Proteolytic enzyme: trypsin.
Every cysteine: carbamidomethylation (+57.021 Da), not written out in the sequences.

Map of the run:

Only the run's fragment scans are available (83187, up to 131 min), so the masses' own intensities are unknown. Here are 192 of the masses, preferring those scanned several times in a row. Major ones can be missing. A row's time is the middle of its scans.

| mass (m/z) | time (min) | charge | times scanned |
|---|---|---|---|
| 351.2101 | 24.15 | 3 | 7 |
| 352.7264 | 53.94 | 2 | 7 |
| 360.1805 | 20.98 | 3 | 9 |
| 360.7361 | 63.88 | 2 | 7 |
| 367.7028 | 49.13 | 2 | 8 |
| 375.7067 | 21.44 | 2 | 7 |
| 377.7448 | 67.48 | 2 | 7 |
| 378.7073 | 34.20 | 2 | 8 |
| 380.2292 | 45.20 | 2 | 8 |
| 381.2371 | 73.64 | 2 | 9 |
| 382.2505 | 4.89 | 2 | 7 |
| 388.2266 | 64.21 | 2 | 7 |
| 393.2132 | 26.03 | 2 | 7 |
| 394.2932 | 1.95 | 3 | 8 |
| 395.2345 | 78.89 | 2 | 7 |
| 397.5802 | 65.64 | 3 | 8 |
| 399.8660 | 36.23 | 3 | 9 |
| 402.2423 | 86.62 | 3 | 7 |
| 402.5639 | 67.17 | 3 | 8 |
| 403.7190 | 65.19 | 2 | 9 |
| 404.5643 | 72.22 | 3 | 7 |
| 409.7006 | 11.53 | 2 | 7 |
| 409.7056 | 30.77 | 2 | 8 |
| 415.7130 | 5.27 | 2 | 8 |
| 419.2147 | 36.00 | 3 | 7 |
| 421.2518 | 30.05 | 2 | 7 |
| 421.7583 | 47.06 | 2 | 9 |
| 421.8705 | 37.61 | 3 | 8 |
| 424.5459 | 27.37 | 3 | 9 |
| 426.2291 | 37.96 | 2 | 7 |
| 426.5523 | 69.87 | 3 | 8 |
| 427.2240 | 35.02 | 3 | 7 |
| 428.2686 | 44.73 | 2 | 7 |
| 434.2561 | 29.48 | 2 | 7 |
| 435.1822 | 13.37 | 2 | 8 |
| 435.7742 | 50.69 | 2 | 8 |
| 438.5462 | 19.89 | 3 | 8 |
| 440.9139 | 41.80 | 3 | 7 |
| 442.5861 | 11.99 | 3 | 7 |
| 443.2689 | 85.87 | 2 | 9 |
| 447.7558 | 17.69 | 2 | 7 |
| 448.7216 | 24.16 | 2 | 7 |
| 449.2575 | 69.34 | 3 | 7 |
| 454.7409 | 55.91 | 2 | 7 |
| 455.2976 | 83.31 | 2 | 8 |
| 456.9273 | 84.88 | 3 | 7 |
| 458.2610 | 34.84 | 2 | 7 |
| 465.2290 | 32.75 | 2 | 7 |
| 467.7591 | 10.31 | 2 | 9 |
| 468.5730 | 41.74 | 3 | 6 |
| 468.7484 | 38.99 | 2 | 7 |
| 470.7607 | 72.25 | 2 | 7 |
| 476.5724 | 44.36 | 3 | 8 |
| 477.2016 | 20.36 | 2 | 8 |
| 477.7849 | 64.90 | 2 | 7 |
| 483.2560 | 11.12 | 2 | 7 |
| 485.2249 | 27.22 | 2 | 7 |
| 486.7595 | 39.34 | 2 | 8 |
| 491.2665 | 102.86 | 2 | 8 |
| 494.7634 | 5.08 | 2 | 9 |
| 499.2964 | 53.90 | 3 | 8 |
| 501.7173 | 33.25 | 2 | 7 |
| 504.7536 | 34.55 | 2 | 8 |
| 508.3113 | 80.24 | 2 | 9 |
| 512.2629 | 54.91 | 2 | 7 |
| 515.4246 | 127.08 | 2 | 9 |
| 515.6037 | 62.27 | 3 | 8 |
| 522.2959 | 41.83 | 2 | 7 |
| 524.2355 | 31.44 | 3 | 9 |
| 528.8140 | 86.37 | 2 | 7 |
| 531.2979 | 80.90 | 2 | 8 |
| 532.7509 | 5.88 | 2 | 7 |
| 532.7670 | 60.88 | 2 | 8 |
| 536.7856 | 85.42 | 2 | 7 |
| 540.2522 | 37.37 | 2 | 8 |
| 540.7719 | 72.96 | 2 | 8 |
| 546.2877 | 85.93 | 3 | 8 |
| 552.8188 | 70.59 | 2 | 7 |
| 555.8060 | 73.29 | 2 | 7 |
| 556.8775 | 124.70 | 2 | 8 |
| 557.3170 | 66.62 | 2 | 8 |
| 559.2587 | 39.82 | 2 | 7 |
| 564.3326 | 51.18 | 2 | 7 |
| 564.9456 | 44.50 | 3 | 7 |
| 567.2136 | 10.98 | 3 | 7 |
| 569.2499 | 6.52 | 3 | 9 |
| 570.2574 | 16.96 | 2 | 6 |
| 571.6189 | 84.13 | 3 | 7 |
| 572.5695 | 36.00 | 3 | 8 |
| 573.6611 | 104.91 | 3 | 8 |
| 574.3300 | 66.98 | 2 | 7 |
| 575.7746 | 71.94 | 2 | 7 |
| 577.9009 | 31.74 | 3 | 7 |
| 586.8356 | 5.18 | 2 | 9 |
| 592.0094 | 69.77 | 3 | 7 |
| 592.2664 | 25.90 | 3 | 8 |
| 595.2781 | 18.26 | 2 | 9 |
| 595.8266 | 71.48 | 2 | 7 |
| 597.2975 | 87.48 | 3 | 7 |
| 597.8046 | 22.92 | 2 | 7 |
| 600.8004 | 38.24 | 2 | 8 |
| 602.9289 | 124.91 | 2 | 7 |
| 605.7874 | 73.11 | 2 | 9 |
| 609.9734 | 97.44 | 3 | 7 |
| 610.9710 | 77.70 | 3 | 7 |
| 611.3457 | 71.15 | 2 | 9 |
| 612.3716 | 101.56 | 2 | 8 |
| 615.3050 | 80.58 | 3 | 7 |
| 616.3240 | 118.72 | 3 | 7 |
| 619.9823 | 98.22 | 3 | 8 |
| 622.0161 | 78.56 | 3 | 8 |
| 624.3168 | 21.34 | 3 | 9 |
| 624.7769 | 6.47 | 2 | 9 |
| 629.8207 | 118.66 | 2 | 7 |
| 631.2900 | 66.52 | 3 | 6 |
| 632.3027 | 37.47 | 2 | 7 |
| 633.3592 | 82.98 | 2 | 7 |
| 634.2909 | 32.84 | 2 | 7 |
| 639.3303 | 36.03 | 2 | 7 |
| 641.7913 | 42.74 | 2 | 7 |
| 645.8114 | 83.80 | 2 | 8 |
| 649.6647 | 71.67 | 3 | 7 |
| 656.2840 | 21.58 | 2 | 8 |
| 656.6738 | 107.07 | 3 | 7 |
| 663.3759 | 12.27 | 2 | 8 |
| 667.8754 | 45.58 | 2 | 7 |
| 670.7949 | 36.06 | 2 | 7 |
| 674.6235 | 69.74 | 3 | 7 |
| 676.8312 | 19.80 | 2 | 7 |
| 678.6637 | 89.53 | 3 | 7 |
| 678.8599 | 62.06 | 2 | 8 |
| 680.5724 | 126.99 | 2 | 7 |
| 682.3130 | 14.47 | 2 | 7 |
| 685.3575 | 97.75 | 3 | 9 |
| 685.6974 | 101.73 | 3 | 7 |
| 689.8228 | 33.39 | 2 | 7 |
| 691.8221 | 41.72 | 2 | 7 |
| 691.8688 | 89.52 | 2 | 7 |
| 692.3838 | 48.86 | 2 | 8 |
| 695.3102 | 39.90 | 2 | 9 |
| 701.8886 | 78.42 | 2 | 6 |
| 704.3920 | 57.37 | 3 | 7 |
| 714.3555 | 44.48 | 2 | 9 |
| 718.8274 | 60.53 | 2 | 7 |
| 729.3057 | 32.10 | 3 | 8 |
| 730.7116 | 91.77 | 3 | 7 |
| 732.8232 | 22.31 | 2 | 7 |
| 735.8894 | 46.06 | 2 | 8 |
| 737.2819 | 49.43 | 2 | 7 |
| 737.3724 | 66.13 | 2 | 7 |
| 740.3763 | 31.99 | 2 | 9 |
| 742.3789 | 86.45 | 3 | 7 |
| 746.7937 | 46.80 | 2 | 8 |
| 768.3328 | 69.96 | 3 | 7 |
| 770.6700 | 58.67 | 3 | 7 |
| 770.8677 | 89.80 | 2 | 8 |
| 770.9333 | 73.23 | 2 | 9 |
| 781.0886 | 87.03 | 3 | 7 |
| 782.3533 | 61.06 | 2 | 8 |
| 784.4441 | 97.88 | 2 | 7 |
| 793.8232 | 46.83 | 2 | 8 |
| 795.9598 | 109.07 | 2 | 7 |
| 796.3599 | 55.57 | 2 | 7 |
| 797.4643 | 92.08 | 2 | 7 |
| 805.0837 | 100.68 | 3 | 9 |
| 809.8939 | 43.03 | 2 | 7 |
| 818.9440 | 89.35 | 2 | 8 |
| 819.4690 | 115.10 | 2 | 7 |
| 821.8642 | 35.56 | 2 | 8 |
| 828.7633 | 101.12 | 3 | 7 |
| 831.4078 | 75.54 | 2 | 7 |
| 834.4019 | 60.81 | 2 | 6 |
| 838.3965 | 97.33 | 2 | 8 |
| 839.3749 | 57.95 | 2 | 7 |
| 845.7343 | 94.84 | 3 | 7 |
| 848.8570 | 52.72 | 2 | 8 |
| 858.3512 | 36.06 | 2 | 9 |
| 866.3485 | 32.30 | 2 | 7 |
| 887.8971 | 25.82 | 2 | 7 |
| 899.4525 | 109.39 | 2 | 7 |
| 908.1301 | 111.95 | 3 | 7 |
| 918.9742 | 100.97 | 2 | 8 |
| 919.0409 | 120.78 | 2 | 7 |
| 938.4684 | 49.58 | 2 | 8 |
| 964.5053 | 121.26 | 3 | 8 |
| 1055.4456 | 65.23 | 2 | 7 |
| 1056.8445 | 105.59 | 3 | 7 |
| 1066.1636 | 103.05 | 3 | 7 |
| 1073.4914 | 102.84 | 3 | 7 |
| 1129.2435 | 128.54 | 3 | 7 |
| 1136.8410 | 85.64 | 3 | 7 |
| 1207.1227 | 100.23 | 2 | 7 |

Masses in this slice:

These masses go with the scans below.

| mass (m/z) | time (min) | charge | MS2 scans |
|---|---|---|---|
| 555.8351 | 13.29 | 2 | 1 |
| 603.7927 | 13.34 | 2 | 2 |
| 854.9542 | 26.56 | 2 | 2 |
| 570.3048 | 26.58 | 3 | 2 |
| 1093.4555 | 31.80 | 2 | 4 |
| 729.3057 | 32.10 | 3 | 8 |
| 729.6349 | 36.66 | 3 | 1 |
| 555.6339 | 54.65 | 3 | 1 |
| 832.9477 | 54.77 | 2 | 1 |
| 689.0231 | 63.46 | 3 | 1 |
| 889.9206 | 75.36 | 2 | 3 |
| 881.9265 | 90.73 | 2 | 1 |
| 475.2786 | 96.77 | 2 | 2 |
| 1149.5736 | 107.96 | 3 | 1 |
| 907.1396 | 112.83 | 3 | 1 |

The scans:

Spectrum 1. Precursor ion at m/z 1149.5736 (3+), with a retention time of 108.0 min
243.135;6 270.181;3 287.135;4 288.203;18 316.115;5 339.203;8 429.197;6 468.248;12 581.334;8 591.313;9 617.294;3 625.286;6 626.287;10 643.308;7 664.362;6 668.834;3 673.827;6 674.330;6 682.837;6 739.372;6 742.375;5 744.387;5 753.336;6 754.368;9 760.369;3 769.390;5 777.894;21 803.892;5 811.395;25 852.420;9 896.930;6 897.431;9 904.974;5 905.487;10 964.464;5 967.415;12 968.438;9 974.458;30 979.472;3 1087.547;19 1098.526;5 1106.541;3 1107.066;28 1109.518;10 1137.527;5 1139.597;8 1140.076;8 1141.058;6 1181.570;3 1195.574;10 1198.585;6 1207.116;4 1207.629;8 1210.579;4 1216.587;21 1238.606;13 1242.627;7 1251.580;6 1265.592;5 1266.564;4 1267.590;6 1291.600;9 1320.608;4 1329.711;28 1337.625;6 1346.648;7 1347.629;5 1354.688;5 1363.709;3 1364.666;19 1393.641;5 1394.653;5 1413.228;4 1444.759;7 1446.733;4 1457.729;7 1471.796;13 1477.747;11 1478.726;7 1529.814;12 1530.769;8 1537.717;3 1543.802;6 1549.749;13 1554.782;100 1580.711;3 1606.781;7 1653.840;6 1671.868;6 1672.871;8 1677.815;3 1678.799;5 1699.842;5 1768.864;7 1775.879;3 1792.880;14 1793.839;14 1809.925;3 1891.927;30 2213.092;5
Top candidate: VLGMTPDHQGNTIIEADVPQLEIYGYSTDLR at M+1
Est. probability: 98%
Other possibilities: nothing close
Annotation: 1554.782 (y13), 1891.927 (b18), 974.458 (y8), 1107.066 (b21-NH3^2), 811.395 (y7), 777.894 (y13^2), 1216.587 (y10), 1087.547 (y9), 1364.666 (b13), 288.203 (y2), 1792.880 (b17), 468.248 (int(PQLE)), 1477.747 (b14), 626.287 (b12^2), 897.431 (b17^2 M+1), 591.313 (y5), 754.368 (y6), 1139.597 (y20-H2O^2), 1140.076 (y20-NH3^2), 339.203 (int(PQL)), 581.334 (int(PQLEI)), 1346.648 (b25^2), 1457.729 (y12), 1606.781 (b15), 1768.864 (y15), 1251.580 (b12), 1653.840 (y14), 682.837 (b13^2), 896.930 (b17^2), 674.330 (b13-NH3^2), 429.197 (int(IEAD)), 243.135 (int(IE)), 739.372 (b14^2), 1198.585 (y10-H2O), 673.827 (b13-H2O^2), 1347.629 (b13-NH3), 803.892 (b15^2), 2213.092 (b21-NH3), 769.390 (y13-NH3^2), 316.115 (int(EAD)), 617.294 (b12-H2O^2), 270.181 (b3), 1677.815 (b16), 979.472 (b9), 1106.541 (b21-H2O^2)

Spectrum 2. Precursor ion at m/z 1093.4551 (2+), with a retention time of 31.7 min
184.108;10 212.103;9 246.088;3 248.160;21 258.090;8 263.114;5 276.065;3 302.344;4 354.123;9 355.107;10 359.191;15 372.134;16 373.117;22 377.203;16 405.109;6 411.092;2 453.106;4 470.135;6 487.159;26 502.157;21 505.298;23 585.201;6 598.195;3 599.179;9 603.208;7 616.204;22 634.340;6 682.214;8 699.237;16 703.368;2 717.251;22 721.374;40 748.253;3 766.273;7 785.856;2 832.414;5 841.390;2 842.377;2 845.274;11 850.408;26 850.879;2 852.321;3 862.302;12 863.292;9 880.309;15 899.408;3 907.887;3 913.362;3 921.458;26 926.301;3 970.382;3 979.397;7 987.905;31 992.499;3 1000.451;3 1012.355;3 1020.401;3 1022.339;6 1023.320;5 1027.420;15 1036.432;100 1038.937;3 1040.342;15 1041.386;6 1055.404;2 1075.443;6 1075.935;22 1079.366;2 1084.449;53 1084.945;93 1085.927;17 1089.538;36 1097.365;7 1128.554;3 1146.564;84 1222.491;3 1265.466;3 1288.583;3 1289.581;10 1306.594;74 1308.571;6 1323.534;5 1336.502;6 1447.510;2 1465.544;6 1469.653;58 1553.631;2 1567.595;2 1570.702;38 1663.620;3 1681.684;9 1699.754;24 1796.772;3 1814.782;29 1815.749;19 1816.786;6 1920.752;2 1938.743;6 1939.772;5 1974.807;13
Top candidate: NPCDETYCGPAAESEKETK
Est. probability: 99%
Other possibilities: nothing close
Annotation: 1036.432 (y18^2), 1084.945 (precursor-NH3^2), 1146.564 (y11), 1306.594 (y12), 1469.653 (y13), 1084.449 (precursor-H2O^2), 721.374 (y6), 1570.702 (y14), 1089.538 (y10), 987.905 (y17^2), 1814.782 (y16), 487.159 (b4), 921.458 (y8), 850.408 (y7), 1699.754 (y15), 505.298 (y4), 717.251 (b6), 616.204 (b5), 373.117 (int(PCD)), 248.160 (y2), 502.157 (int(PCDE)), 699.237 (b6-H2O), 372.134 (b3), 377.203 (y3), 880.309 (b7), 1040.342 (b8), 359.191 (y3-H2O), 1027.420 (y18-H2O^2), 1974.807 (y17), 862.302 (b7-H2O), 1289.581 (y12-NH3), 184.108 (a2), 355.107 (b3-NH3), 212.103 (b2), 599.179 (b5-NH3), 354.123 (b3-H2O), 863.292 (b7-NH3), 258.090 (int(PC)), 1097.365 (b9), 766.273 (int(PCDETY)), 979.397 (y17-NH3^2), 603.208 (int(PCDET)), 470.135 (b4-NH3), 634.340 (y5), 1336.502 (b12), 1465.544 (b13), 1022.339 (b8-H2O), 405.109 (int(CDE)), 1938.743 (b17), 1023.320 (b8-NH3), 832.414 (y7-H2O), 1265.466 (b11), 1288.583 (y12-H2O), 1020.401 (b18^2), 1128.554 (y11-H2O), 1796.772 (y16-H2O), 1663.620 (b15-H2O), 992.499 (y9), 907.887 (y16^2), 1012.355 (a8), 598.195 (b5-H2O), 852.321 (a7), 276.065 (int(CD)), 1920.752 (b17-H2O), 1447.510 (b13-H2O), 785.856 (y14^2), 703.368 (y6-H2O), 1079.366 (b9-H2O)

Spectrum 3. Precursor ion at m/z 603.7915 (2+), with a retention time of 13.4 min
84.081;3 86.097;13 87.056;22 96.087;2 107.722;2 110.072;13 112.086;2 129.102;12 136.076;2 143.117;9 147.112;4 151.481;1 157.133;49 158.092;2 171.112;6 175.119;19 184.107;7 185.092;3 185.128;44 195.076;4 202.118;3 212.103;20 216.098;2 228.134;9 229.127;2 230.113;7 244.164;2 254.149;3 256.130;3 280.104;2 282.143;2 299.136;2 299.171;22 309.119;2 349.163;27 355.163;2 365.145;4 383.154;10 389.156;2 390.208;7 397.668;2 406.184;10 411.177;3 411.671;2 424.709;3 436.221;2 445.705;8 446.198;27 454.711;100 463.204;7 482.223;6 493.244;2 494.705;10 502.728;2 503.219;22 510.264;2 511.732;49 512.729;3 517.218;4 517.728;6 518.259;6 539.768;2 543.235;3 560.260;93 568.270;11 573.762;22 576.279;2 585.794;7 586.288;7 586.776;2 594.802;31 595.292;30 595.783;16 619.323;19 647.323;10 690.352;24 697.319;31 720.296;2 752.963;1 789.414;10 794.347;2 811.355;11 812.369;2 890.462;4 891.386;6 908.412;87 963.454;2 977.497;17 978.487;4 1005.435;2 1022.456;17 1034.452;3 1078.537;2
Top candidate: ALNPNHPCQR
Est. probability: 99%
Other possibilities: nothing close
Annotation: 454.711 (y7^2), 560.260 (y4), 908.412 (y7), 511.732 (y8^2), 157.133 (a2), 185.128 (b2), 697.319 (y5), 446.198 (y7-NH3^2), 349.163 (y5^2), 87.056 (immonium N), 299.171 (b3), 503.219 (y8-NH3^2), 212.103 (int(NP)), 175.119 (y1), 1022.456 (y8), 86.097 (immonium L/I), 110.072 (immonium H), 811.355 (y6), 568.270 (y9^2), 647.323 (b6), 406.184 (y6^2), 228.134 (int(LN)), 184.107 (int(NP-CO)), 463.204 (y3), 891.386 (y7-NH3), 543.235 (y4-NH3), 510.264 (b5), 282.143 (b3-NH3), 158.092 (y1-NH3), 493.244 (b5-NH3), 112.086 (immonium R-NH3), 397.668 (y6-NH3^2), 1005.435 (y8-NH3)

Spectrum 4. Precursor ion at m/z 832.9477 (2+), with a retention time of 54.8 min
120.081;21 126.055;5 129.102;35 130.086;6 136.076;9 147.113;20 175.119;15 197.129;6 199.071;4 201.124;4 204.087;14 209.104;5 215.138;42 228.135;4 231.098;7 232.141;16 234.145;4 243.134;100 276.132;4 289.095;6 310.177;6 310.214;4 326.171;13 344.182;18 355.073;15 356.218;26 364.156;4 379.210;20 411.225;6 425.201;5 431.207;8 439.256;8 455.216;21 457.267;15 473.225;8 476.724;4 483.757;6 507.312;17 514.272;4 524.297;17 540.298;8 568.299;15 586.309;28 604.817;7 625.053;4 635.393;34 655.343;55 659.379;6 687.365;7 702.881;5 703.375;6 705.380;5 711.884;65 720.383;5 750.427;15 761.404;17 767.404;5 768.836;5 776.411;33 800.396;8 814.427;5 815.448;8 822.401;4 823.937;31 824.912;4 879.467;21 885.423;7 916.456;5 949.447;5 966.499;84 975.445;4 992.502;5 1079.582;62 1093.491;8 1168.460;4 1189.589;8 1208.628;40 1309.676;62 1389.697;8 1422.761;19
Top candidate: IEITEISEDKKFGR
Est. probability: 50%
Other possibilities: IEITELSEDKKFGR, 50%
I/L variants: identical fragment masses.
Annotation under the best match: 243.134 (b2), 966.499 (y8), 711.884 (y12^2), 1309.676 (y11), 1079.582 (y9), 655.343 (y11^2), 215.138 (a2), 1208.628 (y10), 635.393 (y5), 776.411 (y13^2), 823.937 (precursor-H2O^2), 586.309 (b5), 356.218 (b3), 120.081 (immonium F), 879.467 (y7), 379.210 (y3), 1422.761 (y12), 344.182 (int(EIT)), 232.141 (y2), 750.427 (y6), 457.267 (b4), 568.299 (b5-H2O), 175.119 (y1), 326.171 (int(EIT-H2O)), 439.256 (b4-H2O), 540.298 (y9^2), 473.225 (int(EITE)), 231.098 (int(TE)), 604.817 (y10^2), 703.375 (y12-NH3^2), 483.757 (y8^2), 767.404 (y13-H2O^2), 702.881 (y12-H2O^2), 201.124 (int(IS))

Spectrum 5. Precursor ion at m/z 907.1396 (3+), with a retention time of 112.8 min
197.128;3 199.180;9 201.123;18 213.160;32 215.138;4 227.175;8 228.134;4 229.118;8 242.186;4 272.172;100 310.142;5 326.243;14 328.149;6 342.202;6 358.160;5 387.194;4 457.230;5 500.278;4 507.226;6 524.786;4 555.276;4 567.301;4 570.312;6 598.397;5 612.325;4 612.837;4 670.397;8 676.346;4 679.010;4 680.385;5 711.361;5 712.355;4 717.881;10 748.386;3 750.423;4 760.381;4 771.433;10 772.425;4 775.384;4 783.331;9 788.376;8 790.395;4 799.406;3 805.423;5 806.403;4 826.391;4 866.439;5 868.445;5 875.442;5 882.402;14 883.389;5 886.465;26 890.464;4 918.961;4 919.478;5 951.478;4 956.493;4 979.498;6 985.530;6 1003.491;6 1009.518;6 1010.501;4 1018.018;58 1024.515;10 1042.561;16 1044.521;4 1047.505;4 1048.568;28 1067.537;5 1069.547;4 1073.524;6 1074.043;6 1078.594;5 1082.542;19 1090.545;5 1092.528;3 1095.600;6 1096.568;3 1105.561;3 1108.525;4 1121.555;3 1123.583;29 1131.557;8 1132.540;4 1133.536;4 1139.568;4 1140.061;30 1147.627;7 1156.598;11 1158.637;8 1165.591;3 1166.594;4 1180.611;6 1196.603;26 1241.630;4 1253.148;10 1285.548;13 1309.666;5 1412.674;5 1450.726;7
Top candidate: KIPFFDFEVPTELNGVDTGILDPR
Est. probability: 99%
Other possibilities: nothing close
Annotation: 272.172 (y2), 1123.583 (b9), 886.465 (y8), 1042.561 (y10), 1156.598 (y11), 771.433 (y7), 1024.515 (b8), 783.331 (int(PFFDFE)), 670.397 (y6), 1450.726 (b12), 985.530 (y9), 342.202 (int(ILD)), 507.226 (int(PFFD)), 328.149 (int(PTE)), 310.142 (int(PTE-H2O)), 868.445 (y8-H2O), 500.278 (y4), 242.186 (b2), 387.194 (y3), 1139.568 (y11-NH3), 790.395 (y15-NH3^2), 555.276 (int(PTELN)), 1105.561 (b9-H2O)

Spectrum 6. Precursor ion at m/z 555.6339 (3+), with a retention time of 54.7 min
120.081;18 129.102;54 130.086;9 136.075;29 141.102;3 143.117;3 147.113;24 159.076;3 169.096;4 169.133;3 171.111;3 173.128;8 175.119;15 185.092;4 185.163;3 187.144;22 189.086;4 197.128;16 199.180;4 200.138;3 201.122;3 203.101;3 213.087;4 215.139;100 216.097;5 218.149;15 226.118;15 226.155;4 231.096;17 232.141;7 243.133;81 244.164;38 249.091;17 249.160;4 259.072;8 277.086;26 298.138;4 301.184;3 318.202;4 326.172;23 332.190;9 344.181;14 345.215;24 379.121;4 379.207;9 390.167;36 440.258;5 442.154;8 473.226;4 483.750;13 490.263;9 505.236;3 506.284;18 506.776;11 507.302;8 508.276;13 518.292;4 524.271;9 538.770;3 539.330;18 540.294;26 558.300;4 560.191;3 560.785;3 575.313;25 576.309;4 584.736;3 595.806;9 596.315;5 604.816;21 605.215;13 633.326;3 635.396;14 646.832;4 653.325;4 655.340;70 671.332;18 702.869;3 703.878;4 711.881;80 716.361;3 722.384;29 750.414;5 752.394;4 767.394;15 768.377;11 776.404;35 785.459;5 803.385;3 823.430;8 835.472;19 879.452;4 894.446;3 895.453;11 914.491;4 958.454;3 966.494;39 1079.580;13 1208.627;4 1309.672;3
Top candidate: IEITEISEDKKFGR
Est. probability: 50%
Other possibilities: IEITELSEDKKFGR, 50%
I/L variants: identical fragment masses.
Annotation under the best match: 215.139 (a2), 243.133 (b2), 711.881 (y12^2), 655.340 (y11^2), 966.494 (y8), 776.404 (y13^2), 540.294 (y9^2), 326.172 (int(EIT-H2O)), 604.816 (y10^2), 120.081 (immonium F), 231.096 (int(TE)), 767.394 (y13-H2O^2), 175.119 (y1), 344.181 (int(EIT)), 635.396 (y5), 483.750 (y8^2), 1079.580 (y9), 379.207 (y3), 595.806 (y10-H2O^2), 507.302 (y4), 173.128 (int(IS-CO)), 232.141 (y2), 750.414 (y6), 1208.627 (y10), 646.832 (y11-NH3^2), 213.087 (int(TE-H2O)), 473.226 (int(EITE)), 318.202 (y5^2), 201.122 (int(IS)), 702.869 (y12-H2O^2), 203.101 (int(TE-CO)), 1309.672 (y11)
Likely co-fragmented peptide: M(+15.99)ELFGSVNKA (2+, m/z 556.28): 218.149 (y2), 277.086 (b2), 332.190 (y3), 390.167 (b3), 518.292 (y5), 575.313 (y6), 722.384 (y7)

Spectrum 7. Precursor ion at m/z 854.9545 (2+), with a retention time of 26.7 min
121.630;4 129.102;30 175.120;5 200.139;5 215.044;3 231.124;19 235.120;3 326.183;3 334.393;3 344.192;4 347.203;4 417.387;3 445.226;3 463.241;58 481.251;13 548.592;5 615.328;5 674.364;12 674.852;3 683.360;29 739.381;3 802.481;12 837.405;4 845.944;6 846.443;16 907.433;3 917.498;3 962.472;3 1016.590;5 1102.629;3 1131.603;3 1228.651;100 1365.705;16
Top candidate: GSAKHPDVDKVVEATR
Est. probability: 99%
Other possibilities: nothing close
Annotation: 1228.651 (y11), 463.241 (b5-H2O), 683.360 (y12^2), 1365.705 (y12), 846.443 (precursor-NH3^2), 481.251 (b5), 674.364 (y12-H2O^2), 802.481 (y7), 845.944 (precursor-H2O^2), 200.139 (int(AK)), 1016.590 (y9), 175.120 (y1), 347.203 (y3), 344.192 (b4), 1131.603 (y10), 235.120 (int(HP)), 917.498 (y8), 674.852 (y12-NH3^2), 907.433 (b9), 326.183 (b4-H2O)

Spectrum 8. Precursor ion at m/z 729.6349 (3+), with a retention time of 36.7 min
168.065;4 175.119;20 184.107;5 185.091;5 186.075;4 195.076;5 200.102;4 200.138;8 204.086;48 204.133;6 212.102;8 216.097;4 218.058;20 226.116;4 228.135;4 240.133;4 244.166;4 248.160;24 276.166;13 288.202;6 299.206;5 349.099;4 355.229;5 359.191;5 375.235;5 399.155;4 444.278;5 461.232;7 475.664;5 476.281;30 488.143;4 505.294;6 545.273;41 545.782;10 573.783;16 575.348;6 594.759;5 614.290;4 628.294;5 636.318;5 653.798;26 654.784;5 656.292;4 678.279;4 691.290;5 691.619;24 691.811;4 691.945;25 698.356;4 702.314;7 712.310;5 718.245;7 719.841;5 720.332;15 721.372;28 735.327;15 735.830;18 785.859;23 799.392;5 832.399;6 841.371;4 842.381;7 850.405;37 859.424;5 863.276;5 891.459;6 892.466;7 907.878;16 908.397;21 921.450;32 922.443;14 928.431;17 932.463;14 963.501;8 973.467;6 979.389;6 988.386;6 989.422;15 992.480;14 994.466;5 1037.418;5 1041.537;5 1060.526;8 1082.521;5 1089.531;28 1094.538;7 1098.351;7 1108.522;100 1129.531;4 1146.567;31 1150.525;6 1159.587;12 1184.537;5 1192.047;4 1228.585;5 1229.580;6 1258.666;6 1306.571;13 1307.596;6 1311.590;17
Compared with scan 2, the neutral mass is about 0.99 Da heavier. The peaks in common include scan 2's y7, y8, y9, y10, y11, y12, y14^2 and y16^2. Shifted by that mass: scan 2's b4 to 488.143, b6 to 718.245, b9 to 1098.351.
Top candidate: N(+0.98)PCDETYCGPAAESEKETK
Est. probability: 65%
Other possibilities: NPCDETYCGPAAESEKETK at M+1, 10%
Either deamidation, or the instrument picked a heavier isotope.
Annotation under the best match: 545.273 (y10^2), 850.405 (y7), 921.450 (y8), 1146.567 (y11), 721.372 (y6), 1089.531 (y10), 653.798 (y12^2), 248.160 (y2), 785.859 (y14^2), 735.830 (y13^2 M+1), 907.878 (y16^2), 573.783 (y11^2), 735.327 (y13^2), 992.480 (y9), 1306.571 (y12), 718.245 (b6), 461.232 (y8^2), 1098.351 (b9), 979.389 (y17-NH3^2), 505.294 (y4), 832.399 (y7-H2O), 195.076 (b2-H2O), 185.091 (a2), 691.290 (y18^3), 359.191 (y3-H2O), 863.276 (b7-H2O), 1129.531 (y11-NH3), 226.116 (int(GPA)), 841.371 (y15-H2O^2), 488.143 (b4), 240.133 (int(PAA))

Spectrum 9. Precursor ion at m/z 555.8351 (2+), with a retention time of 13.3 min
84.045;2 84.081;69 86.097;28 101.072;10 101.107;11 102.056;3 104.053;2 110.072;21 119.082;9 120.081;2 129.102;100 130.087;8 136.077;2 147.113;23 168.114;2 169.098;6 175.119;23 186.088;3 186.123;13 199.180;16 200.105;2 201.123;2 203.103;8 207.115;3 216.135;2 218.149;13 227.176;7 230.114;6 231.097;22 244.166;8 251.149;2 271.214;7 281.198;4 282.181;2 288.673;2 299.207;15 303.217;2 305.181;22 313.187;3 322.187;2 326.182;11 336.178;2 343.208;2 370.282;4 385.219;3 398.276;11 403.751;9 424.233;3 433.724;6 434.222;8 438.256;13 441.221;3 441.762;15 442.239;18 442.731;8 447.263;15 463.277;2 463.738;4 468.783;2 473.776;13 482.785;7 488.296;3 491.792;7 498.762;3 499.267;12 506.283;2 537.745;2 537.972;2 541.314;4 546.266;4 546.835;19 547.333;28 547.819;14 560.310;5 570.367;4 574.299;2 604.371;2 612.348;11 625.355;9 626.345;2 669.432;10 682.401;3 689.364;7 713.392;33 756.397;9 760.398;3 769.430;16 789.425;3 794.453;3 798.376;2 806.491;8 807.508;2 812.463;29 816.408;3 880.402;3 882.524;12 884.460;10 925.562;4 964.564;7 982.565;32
Top candidate: KGIVTAVHSAK
Est. probability: 99%
Other possibilities: nothing close
Annotation: 129.102 (y1-H2O), 84.081 (immonium K-NH3), 713.392 (y7), 982.565 (y10), 812.463 (y8), 86.097 (immonium L/I), 547.333 (precursor-NH3^2), 147.113 (y1), 305.181 (y3), 110.072 (immonium H), 546.835 (precursor-H2O^2), 442.239 (y4), 447.263 (b9^2), 299.207 (b3), 473.776 (b10-H2O^2), 186.123 (b2), 438.256 (b9-H2O^2), 218.149 (y2), 398.276 (b4), 101.107 (a1), 612.348 (y6), 669.432 (b7), 403.751 (b8^2), 130.087 (y1-NH3), 806.491 (b8), 964.564 (b10), 482.785 (b10^2), 271.214 (a3), 491.792 (y10^2), 169.098 (b2-NH3), 541.314 (y5), 925.562 (y9), 570.367 (b6), 370.282 (a4), 281.198 (b3-H2O), 424.233 (y4-H2O), 794.453 (y8-H2O), 168.114 (b2-H2O), 463.277 (y9^2), 201.123 (y2-NH3), 282.181 (b3-NH3)

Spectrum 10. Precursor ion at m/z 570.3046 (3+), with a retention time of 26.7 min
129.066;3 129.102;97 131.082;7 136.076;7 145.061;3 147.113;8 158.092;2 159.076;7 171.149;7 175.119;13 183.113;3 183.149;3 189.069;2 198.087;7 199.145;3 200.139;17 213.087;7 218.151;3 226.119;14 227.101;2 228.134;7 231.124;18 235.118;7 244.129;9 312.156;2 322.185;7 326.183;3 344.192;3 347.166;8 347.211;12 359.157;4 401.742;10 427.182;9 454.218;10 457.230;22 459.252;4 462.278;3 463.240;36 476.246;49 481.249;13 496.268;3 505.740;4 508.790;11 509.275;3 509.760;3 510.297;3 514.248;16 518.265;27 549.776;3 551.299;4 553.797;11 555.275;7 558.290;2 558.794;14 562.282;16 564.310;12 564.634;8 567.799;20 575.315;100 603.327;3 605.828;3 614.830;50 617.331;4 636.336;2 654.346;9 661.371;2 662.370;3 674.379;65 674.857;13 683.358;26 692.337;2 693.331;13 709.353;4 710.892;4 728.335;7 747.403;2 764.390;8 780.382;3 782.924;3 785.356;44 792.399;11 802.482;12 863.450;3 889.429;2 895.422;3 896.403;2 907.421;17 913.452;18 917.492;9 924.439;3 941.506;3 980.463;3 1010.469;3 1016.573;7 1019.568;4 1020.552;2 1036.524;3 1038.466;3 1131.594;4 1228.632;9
The same neutral mass as scan 7, in a different charge state and at about the same time. Recurring here: that scan's b9, y1, y7, y8, y9, y10, y11 and y12^2.
Top candidate: GSAKHPDVDKVVEATR
Est. probability: 99%
Other possibilities: nothing close
Annotation: 575.315 (y5), 674.379 (y6), 614.830 (y11^2), 476.246 (y4), 463.240 (b5-H2O), 518.265 (b10^2), 683.358 (y12^2), 567.799 (b11^2), 200.139 (int(AK)), 907.421 (b9), 558.794 (b11-H2O^2), 674.857 (y12-NH3^2), 481.249 (b5), 175.119 (y1), 693.331 (b7), 802.482 (y7), 508.790 (y9^2), 792.399 (b8), 454.218 (b9^2), 401.742 (y7^2), 654.346 (int(PDVDKV)), 917.492 (y8), 244.129 (int(DK)), 1228.632 (y11), 427.182 (int(PDVD)), 564.634 (precursor-NH3^3), 347.166 (b7^2), 198.087 (b3-H2O), 1016.573 (y9), 159.076 (int(SA)), 171.149 (int(VV-CO)), 555.275 (int(PDVDK)), 235.118 (int(HP)), 131.082 (int(SA-CO)), 213.087 (int(PD)), 617.331 (b12^2), 459.252 (y8^2), 551.299 (y15^3), 1131.594 (y10), 344.192 (b4), 605.828 (y11-H2O^2), 199.145 (int(VV)), 326.183 (b4-H2O), 782.924 (y14^2), 145.061 (b2), 558.290 (y5-NH3), 158.092 (y1-NH3), 312.156 (int(PDV)), 747.403 (y13^2), 889.429 (b9-H2O)

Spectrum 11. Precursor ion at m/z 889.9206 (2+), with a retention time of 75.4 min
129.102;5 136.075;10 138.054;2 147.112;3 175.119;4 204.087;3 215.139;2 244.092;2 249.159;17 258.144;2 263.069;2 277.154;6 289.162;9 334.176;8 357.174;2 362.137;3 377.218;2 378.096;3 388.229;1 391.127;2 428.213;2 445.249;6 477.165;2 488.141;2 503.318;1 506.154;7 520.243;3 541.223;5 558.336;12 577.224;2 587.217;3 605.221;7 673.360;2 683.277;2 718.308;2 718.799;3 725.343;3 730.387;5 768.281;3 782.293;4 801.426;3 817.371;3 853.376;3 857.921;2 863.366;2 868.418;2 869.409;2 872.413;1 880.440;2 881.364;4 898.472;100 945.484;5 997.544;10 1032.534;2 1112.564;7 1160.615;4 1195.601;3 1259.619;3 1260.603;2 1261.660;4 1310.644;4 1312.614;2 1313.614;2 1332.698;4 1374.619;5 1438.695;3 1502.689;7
Top candidate: YIGADM(+15.99)DVPAGDIGVGGR
Est. probability: 99%
Other possibilities: nothing close
Annotation: 898.472 (y10), 249.159 (a2), 558.336 (y6), 136.075 (immonium Y), 997.544 (y11), 289.162 (y3), 334.176 (b3), 1502.689 (y16), 1112.564 (y12), 277.154 (b2), 445.249 (y5), 730.387 (y8), 1374.619 (y14), 782.293 (b7), 881.364 (b8), 175.119 (y1), 853.376 (a8), 817.371 (b8-CH4SO), 1259.619 (y13), 801.426 (y9), 1438.695 (y16-CH4SO), 378.096 (int(DM(+15.99)D)), 520.243 (b5), 1195.601 (y13-CH4SO), 362.137 (int(M(+15.99)DV)), 263.069 (int(DM(+15.99))), 718.308 (b7-CH4SO), 673.360 (y7), 391.127 (int(GADM(+15.99))), 357.174 (int(IGAD)), 863.366 (b8-H2O), 244.092 (int(GAD)), 857.921 (precursor-CH4SO^2), 477.165 (int(DM(+15.99)DV)), 388.229 (y4)

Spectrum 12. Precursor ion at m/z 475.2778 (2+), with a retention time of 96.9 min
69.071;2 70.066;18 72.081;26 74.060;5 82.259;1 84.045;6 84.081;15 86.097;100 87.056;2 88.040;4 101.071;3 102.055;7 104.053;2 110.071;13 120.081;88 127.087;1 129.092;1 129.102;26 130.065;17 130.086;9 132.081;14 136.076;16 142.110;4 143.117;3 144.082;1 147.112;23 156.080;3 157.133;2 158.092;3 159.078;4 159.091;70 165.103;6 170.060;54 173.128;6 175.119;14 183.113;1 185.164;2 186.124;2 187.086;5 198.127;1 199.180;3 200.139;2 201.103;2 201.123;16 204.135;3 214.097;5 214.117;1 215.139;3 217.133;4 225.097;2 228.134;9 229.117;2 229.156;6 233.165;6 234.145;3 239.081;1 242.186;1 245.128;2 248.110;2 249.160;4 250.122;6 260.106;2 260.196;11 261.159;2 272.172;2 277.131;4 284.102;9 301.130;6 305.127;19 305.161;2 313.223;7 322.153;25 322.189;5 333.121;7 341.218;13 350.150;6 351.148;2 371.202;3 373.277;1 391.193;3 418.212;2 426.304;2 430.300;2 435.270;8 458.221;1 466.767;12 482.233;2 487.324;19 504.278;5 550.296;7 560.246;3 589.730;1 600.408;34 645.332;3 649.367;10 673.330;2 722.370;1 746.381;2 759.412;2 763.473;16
Top candidate: WYIGGLIK
Est. probability: 99%
Other possibilities: nothing close
Annotation: 86.097 (immonium L/I), 159.091 (immonium W), 600.408 (y6), 129.102 (y1-H2O), 322.153 (a2), 147.112 (y1), 487.324 (y5), 136.076 (immonium Y), 763.473 (y7), 84.081 (immonium K-NH3), 341.218 (int(IGGL)), 466.767 (precursor-NH3^2), 260.196 (y2), 130.086 (y1-NH3), 228.134 (int(IGG)), 350.150 (b2), 430.300 (y4), 242.186 (y2-H2O), 373.277 (y3)

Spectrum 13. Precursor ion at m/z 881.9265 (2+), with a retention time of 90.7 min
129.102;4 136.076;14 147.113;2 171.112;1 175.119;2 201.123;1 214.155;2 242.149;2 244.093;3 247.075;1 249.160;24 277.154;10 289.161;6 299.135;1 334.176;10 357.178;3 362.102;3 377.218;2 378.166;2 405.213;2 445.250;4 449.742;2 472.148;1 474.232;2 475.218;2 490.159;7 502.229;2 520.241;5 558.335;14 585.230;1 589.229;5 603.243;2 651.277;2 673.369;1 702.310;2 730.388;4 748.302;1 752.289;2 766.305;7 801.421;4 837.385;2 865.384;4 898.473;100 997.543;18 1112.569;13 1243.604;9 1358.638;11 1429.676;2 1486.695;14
Compared with scan 11, this peptide measures about 15.99 Da lighter. The peaks in common include scan 11's y5, y6, y7, y8, y9, y10, y11 and y12. Shifted by that mass: that scan's b7 to 766.305, b8 to 865.384, y13 to 1243.604, y14 to 1358.638, y16 to 1486.695.
Top candidate: YIGADMDVPAGDIGVGGR
Est. probability: 99%
Other possibilities: nothing close
Annotation: 898.473 (y10), 249.160 (a2), 997.543 (y11), 1486.695 (y16), 558.335 (y6), 136.076 (immonium Y), 1112.569 (y12), 1358.638 (y14), 334.176 (b3), 277.154 (b2), 1243.604 (y13), 766.305 (b7), 289.161 (y3), 520.241 (b5), 445.250 (y5), 730.388 (y8), 865.384 (b8), 801.421 (y9), 244.093 (int(GAD)), 362.102 (int(DMD)), 357.178 (int(IGAD)), 1429.676 (y15), 175.119 (y1), 377.218 (a4), 449.742 (y10^2), 242.149 (int(IGA)), 405.213 (b4), 651.277 (b6), 502.229 (b5-H2O), 837.385 (a8), 748.302 (b7-H2O), 247.075 (int(DM)), 171.112 (int(IG)), 673.369 (y7)

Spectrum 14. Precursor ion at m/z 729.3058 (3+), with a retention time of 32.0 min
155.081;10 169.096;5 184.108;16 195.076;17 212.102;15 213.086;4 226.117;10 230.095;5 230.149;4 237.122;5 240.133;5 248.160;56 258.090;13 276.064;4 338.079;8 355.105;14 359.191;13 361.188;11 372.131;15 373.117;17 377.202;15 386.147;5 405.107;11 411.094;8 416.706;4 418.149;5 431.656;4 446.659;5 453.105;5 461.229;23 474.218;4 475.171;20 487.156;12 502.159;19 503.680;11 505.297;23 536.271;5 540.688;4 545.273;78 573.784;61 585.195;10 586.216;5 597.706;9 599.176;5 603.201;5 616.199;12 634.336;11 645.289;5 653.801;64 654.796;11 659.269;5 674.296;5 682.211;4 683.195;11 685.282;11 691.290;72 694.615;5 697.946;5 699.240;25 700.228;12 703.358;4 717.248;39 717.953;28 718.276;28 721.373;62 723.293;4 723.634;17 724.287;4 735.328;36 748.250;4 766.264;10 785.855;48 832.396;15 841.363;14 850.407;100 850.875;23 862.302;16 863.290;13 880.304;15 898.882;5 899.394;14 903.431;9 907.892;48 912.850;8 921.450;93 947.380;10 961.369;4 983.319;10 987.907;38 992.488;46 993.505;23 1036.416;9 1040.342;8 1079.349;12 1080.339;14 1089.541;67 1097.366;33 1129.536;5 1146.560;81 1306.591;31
The same neutral mass as scan 2, in a different charge state and at about the same time. Shared peaks include that scan's y8, y9, y10, y11, y12, y14^2, y16^2 and y17^2.
Top candidate: NPCDETYCGPAAESEKETK
Est. probability: 65%
Other possibilities: PNCDETYCGPAAESEKETK, 35%
The order of two neighbouring residues is in doubt.
Annotation under the best match: 850.407 (y7), 921.450 (y8), 1146.560 (y11), 545.273 (y10^2), 691.290 (y18^3), 1089.541 (y10), 653.801 (y12^2), 721.373 (y6), 573.784 (y11^2), 248.160 (y2), 907.892 (y16^2), 785.855 (y14^2), 992.488 (y9), 717.248 (b6), 987.907 (y17^2), 735.328 (y13^2), 1097.366 (b9), 1306.591 (y12), 699.240 (b6-H2O), 505.297 (y4), 461.229 (y8^2), 502.159 (int(PCDE)), 723.634 (precursor-NH3^3), 373.117 (int(PCD)), 195.076 (b2-NH3), 862.302 (b7-H2O), 184.108 (a2), 832.396 (y7-H2O), 212.102 (b2), 880.304 (b7), 377.202 (y3), 372.131 (b3), 841.363 (y15-H2O^2), 355.105 (b3-NH3), 1080.339 (b9-NH3), 863.290 (b7-NH3), 359.191 (y3-H2O), 258.090 (int(PC)), 1079.349 (b9-H2O), 487.156 (b4), 700.228 (b6-NH3), 616.199 (b5), 634.336 (y5), 361.188 (y6^2), 405.107 (int(CDE)), 766.264 (int(PCDETY)), 226.117 (int(GPA)), 155.081 (int(GP)), 903.431 (y8-H2O), 1040.342 (b8), 169.096 (int(PA)), 645.289 (y12-NH3^2), 230.095 (int(PC-CO)), 240.133 (int(PAA)), 386.147 (int(CGPA)), 599.176 (b5-NH3), 898.882 (y16-H2O^2), 536.271 (y10-H2O^2), 1129.536 (y11-NH3), 723.293 (precursor-H2O^3), 230.149 (y2-H2O), 416.706 (y7-H2O^2), 474.218 (int(ESEK)), 703.358 (y6-H2O), 961.369 (b17-NH3^2), 276.064 (int(CD))

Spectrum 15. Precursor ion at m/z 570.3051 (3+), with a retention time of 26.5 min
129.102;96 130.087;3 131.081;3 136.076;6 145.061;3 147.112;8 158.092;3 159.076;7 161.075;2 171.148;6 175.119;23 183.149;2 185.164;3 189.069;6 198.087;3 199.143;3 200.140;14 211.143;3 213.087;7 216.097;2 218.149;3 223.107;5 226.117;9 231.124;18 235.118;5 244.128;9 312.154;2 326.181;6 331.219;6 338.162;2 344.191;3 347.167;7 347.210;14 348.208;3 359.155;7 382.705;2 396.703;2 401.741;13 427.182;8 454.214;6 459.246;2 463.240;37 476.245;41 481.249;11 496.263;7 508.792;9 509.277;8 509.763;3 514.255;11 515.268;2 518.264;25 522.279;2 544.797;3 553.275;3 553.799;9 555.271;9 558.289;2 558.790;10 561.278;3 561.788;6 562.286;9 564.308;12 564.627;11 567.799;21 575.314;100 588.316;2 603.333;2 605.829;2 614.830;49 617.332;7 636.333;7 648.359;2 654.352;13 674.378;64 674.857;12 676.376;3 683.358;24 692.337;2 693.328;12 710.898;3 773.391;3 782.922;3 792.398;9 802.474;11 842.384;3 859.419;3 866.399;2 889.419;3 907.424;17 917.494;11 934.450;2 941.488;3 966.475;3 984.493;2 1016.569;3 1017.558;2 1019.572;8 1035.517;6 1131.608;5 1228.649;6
Same neutral mass as scan 7, at another charge and at about the same time. Shared peaks include that scan's b9, y1, y7, y8, y9, y10, y11 and y12^2.
Top candidate: GSAKHPDVDKVVEATR
Est. probability: 99%
Other possibilities: nothing close
Annotation: 575.314 (y5), 674.378 (y6), 614.830 (y11^2), 476.245 (y4), 463.240 (b5-H2O), 518.264 (b10^2), 683.358 (y12^2), 175.119 (y1), 567.799 (b11^2), 907.424 (b9), 200.140 (int(AK)), 401.741 (y7^2), 693.328 (b7), 481.249 (b5), 564.627 (precursor-NH3^3), 802.474 (y7), 917.494 (y8), 558.790 (b11-H2O^2), 792.398 (b8), 244.128 (int(DK)), 508.792 (y9^2), 427.182 (int(PDVD)), 213.087 (int(PD)), 617.332 (b12^2), 347.167 (b7^2), 159.076 (int(SA)), 1228.649 (y11), 326.181 (b4-H2O), 1035.517 (b10), 171.148 (int(VV-CO)), 454.214 (b9^2), 235.118 (int(HP)), 1131.608 (y10), 198.087 (b3-H2O), 1016.569 (y9), 344.191 (b4), 131.081 (int(SA-CO)), 199.143 (int(VV)), 782.922 (y14^2), 158.092 (y1-NH3), 145.061 (b2), 561.278 (b6-NH3), 889.419 (b9-H2O), 396.703 (b8^2), 312.154 (int(PDV)), 216.097 (b3), 338.162 (b7-H2O^2), 558.289 (y5-NH3), 605.829 (y11-H2O^2)

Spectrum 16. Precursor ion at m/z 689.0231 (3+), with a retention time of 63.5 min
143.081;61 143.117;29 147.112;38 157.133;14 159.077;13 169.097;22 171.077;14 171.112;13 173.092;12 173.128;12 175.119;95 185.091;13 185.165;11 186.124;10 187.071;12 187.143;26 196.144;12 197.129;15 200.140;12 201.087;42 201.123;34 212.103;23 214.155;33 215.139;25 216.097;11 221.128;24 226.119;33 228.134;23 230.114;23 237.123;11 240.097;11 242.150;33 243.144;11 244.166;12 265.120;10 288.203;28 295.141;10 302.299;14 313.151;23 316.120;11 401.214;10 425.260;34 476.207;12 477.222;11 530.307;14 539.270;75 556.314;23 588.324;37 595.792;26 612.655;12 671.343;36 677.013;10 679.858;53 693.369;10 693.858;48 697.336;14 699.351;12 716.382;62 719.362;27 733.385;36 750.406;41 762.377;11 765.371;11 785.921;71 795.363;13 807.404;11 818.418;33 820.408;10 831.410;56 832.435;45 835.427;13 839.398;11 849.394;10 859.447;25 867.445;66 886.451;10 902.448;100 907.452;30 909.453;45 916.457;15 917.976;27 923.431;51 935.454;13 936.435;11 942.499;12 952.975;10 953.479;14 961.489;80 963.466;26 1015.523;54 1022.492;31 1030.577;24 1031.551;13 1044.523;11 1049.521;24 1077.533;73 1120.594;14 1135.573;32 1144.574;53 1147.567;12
Top candidate: AASTYALNKEIADQYHIR at M+1
Est. probability: 99%
Other possibilities: nothing close
Annotation: 902.448 (y7), 175.119 (y1), 961.489 (y16^2), 785.921 (y13^2), 867.445 (y14^2), 716.382 (y5), 143.081 (b2), 831.410 (y6), 1015.523 (y8), 1144.574 (y9), 693.858 (y11^2), 909.453 (y15-NH3^2), 750.406 (y12^2), 588.324 (y4), 425.260 (y3), 288.203 (y2), 917.976 (y15^2), 1049.521 (b10), 212.103 (b3-H2O), 313.151 (b4-H2O), 228.134 (int(LN)), 230.114 (b3), 953.479 (y16-NH3^2 M+1), 159.077 (int(AS)), 200.140 (int(LN-CO)), 699.351 (y5-NH3), 187.071 (int(AD)), 476.207 (b5-H2O), 237.123 (int(TY-CO)), 243.144 (int(NK)), 952.975 (y16-NH3^2), 265.120 (int(TY)), 820.408 (b15^2)

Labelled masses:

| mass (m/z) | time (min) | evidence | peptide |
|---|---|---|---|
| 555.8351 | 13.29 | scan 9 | KGIVTAVHSAK |
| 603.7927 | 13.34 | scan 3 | ALNPNHPCQR |
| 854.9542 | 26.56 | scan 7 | GSAKHPDVDKVVEATR |
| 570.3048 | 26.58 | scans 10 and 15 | GSAKHPDVDKVVEATR |
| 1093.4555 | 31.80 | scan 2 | NPCDETYCGPAAESEKETK |
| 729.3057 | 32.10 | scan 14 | NPCDETYCGPAAESEKETK (uncertain) |
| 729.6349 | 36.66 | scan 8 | N(+0.98)PCDETYCGPAAESEKETK (uncertain) |
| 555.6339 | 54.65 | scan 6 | IEITEISEDKKFGR (I or L uncertain) |
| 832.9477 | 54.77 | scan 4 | IEITEISEDKKFGR (I or L uncertain) |
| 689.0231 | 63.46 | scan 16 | AASTYALNKEIADQYHIR at M+1 |
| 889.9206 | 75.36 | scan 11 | YIGADM(+15.99)DVPAGDIGVGGR |
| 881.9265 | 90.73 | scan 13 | YIGADMDVPAGDIGVGGR |
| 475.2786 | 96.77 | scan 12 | WYIGGLIK |
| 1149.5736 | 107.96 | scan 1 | VLGMTPDHQGNTIIEADVPQLEIYGYSTDLR at M+1 |
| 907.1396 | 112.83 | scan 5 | KIPFFDFEVPTELNGVDTGILDPR |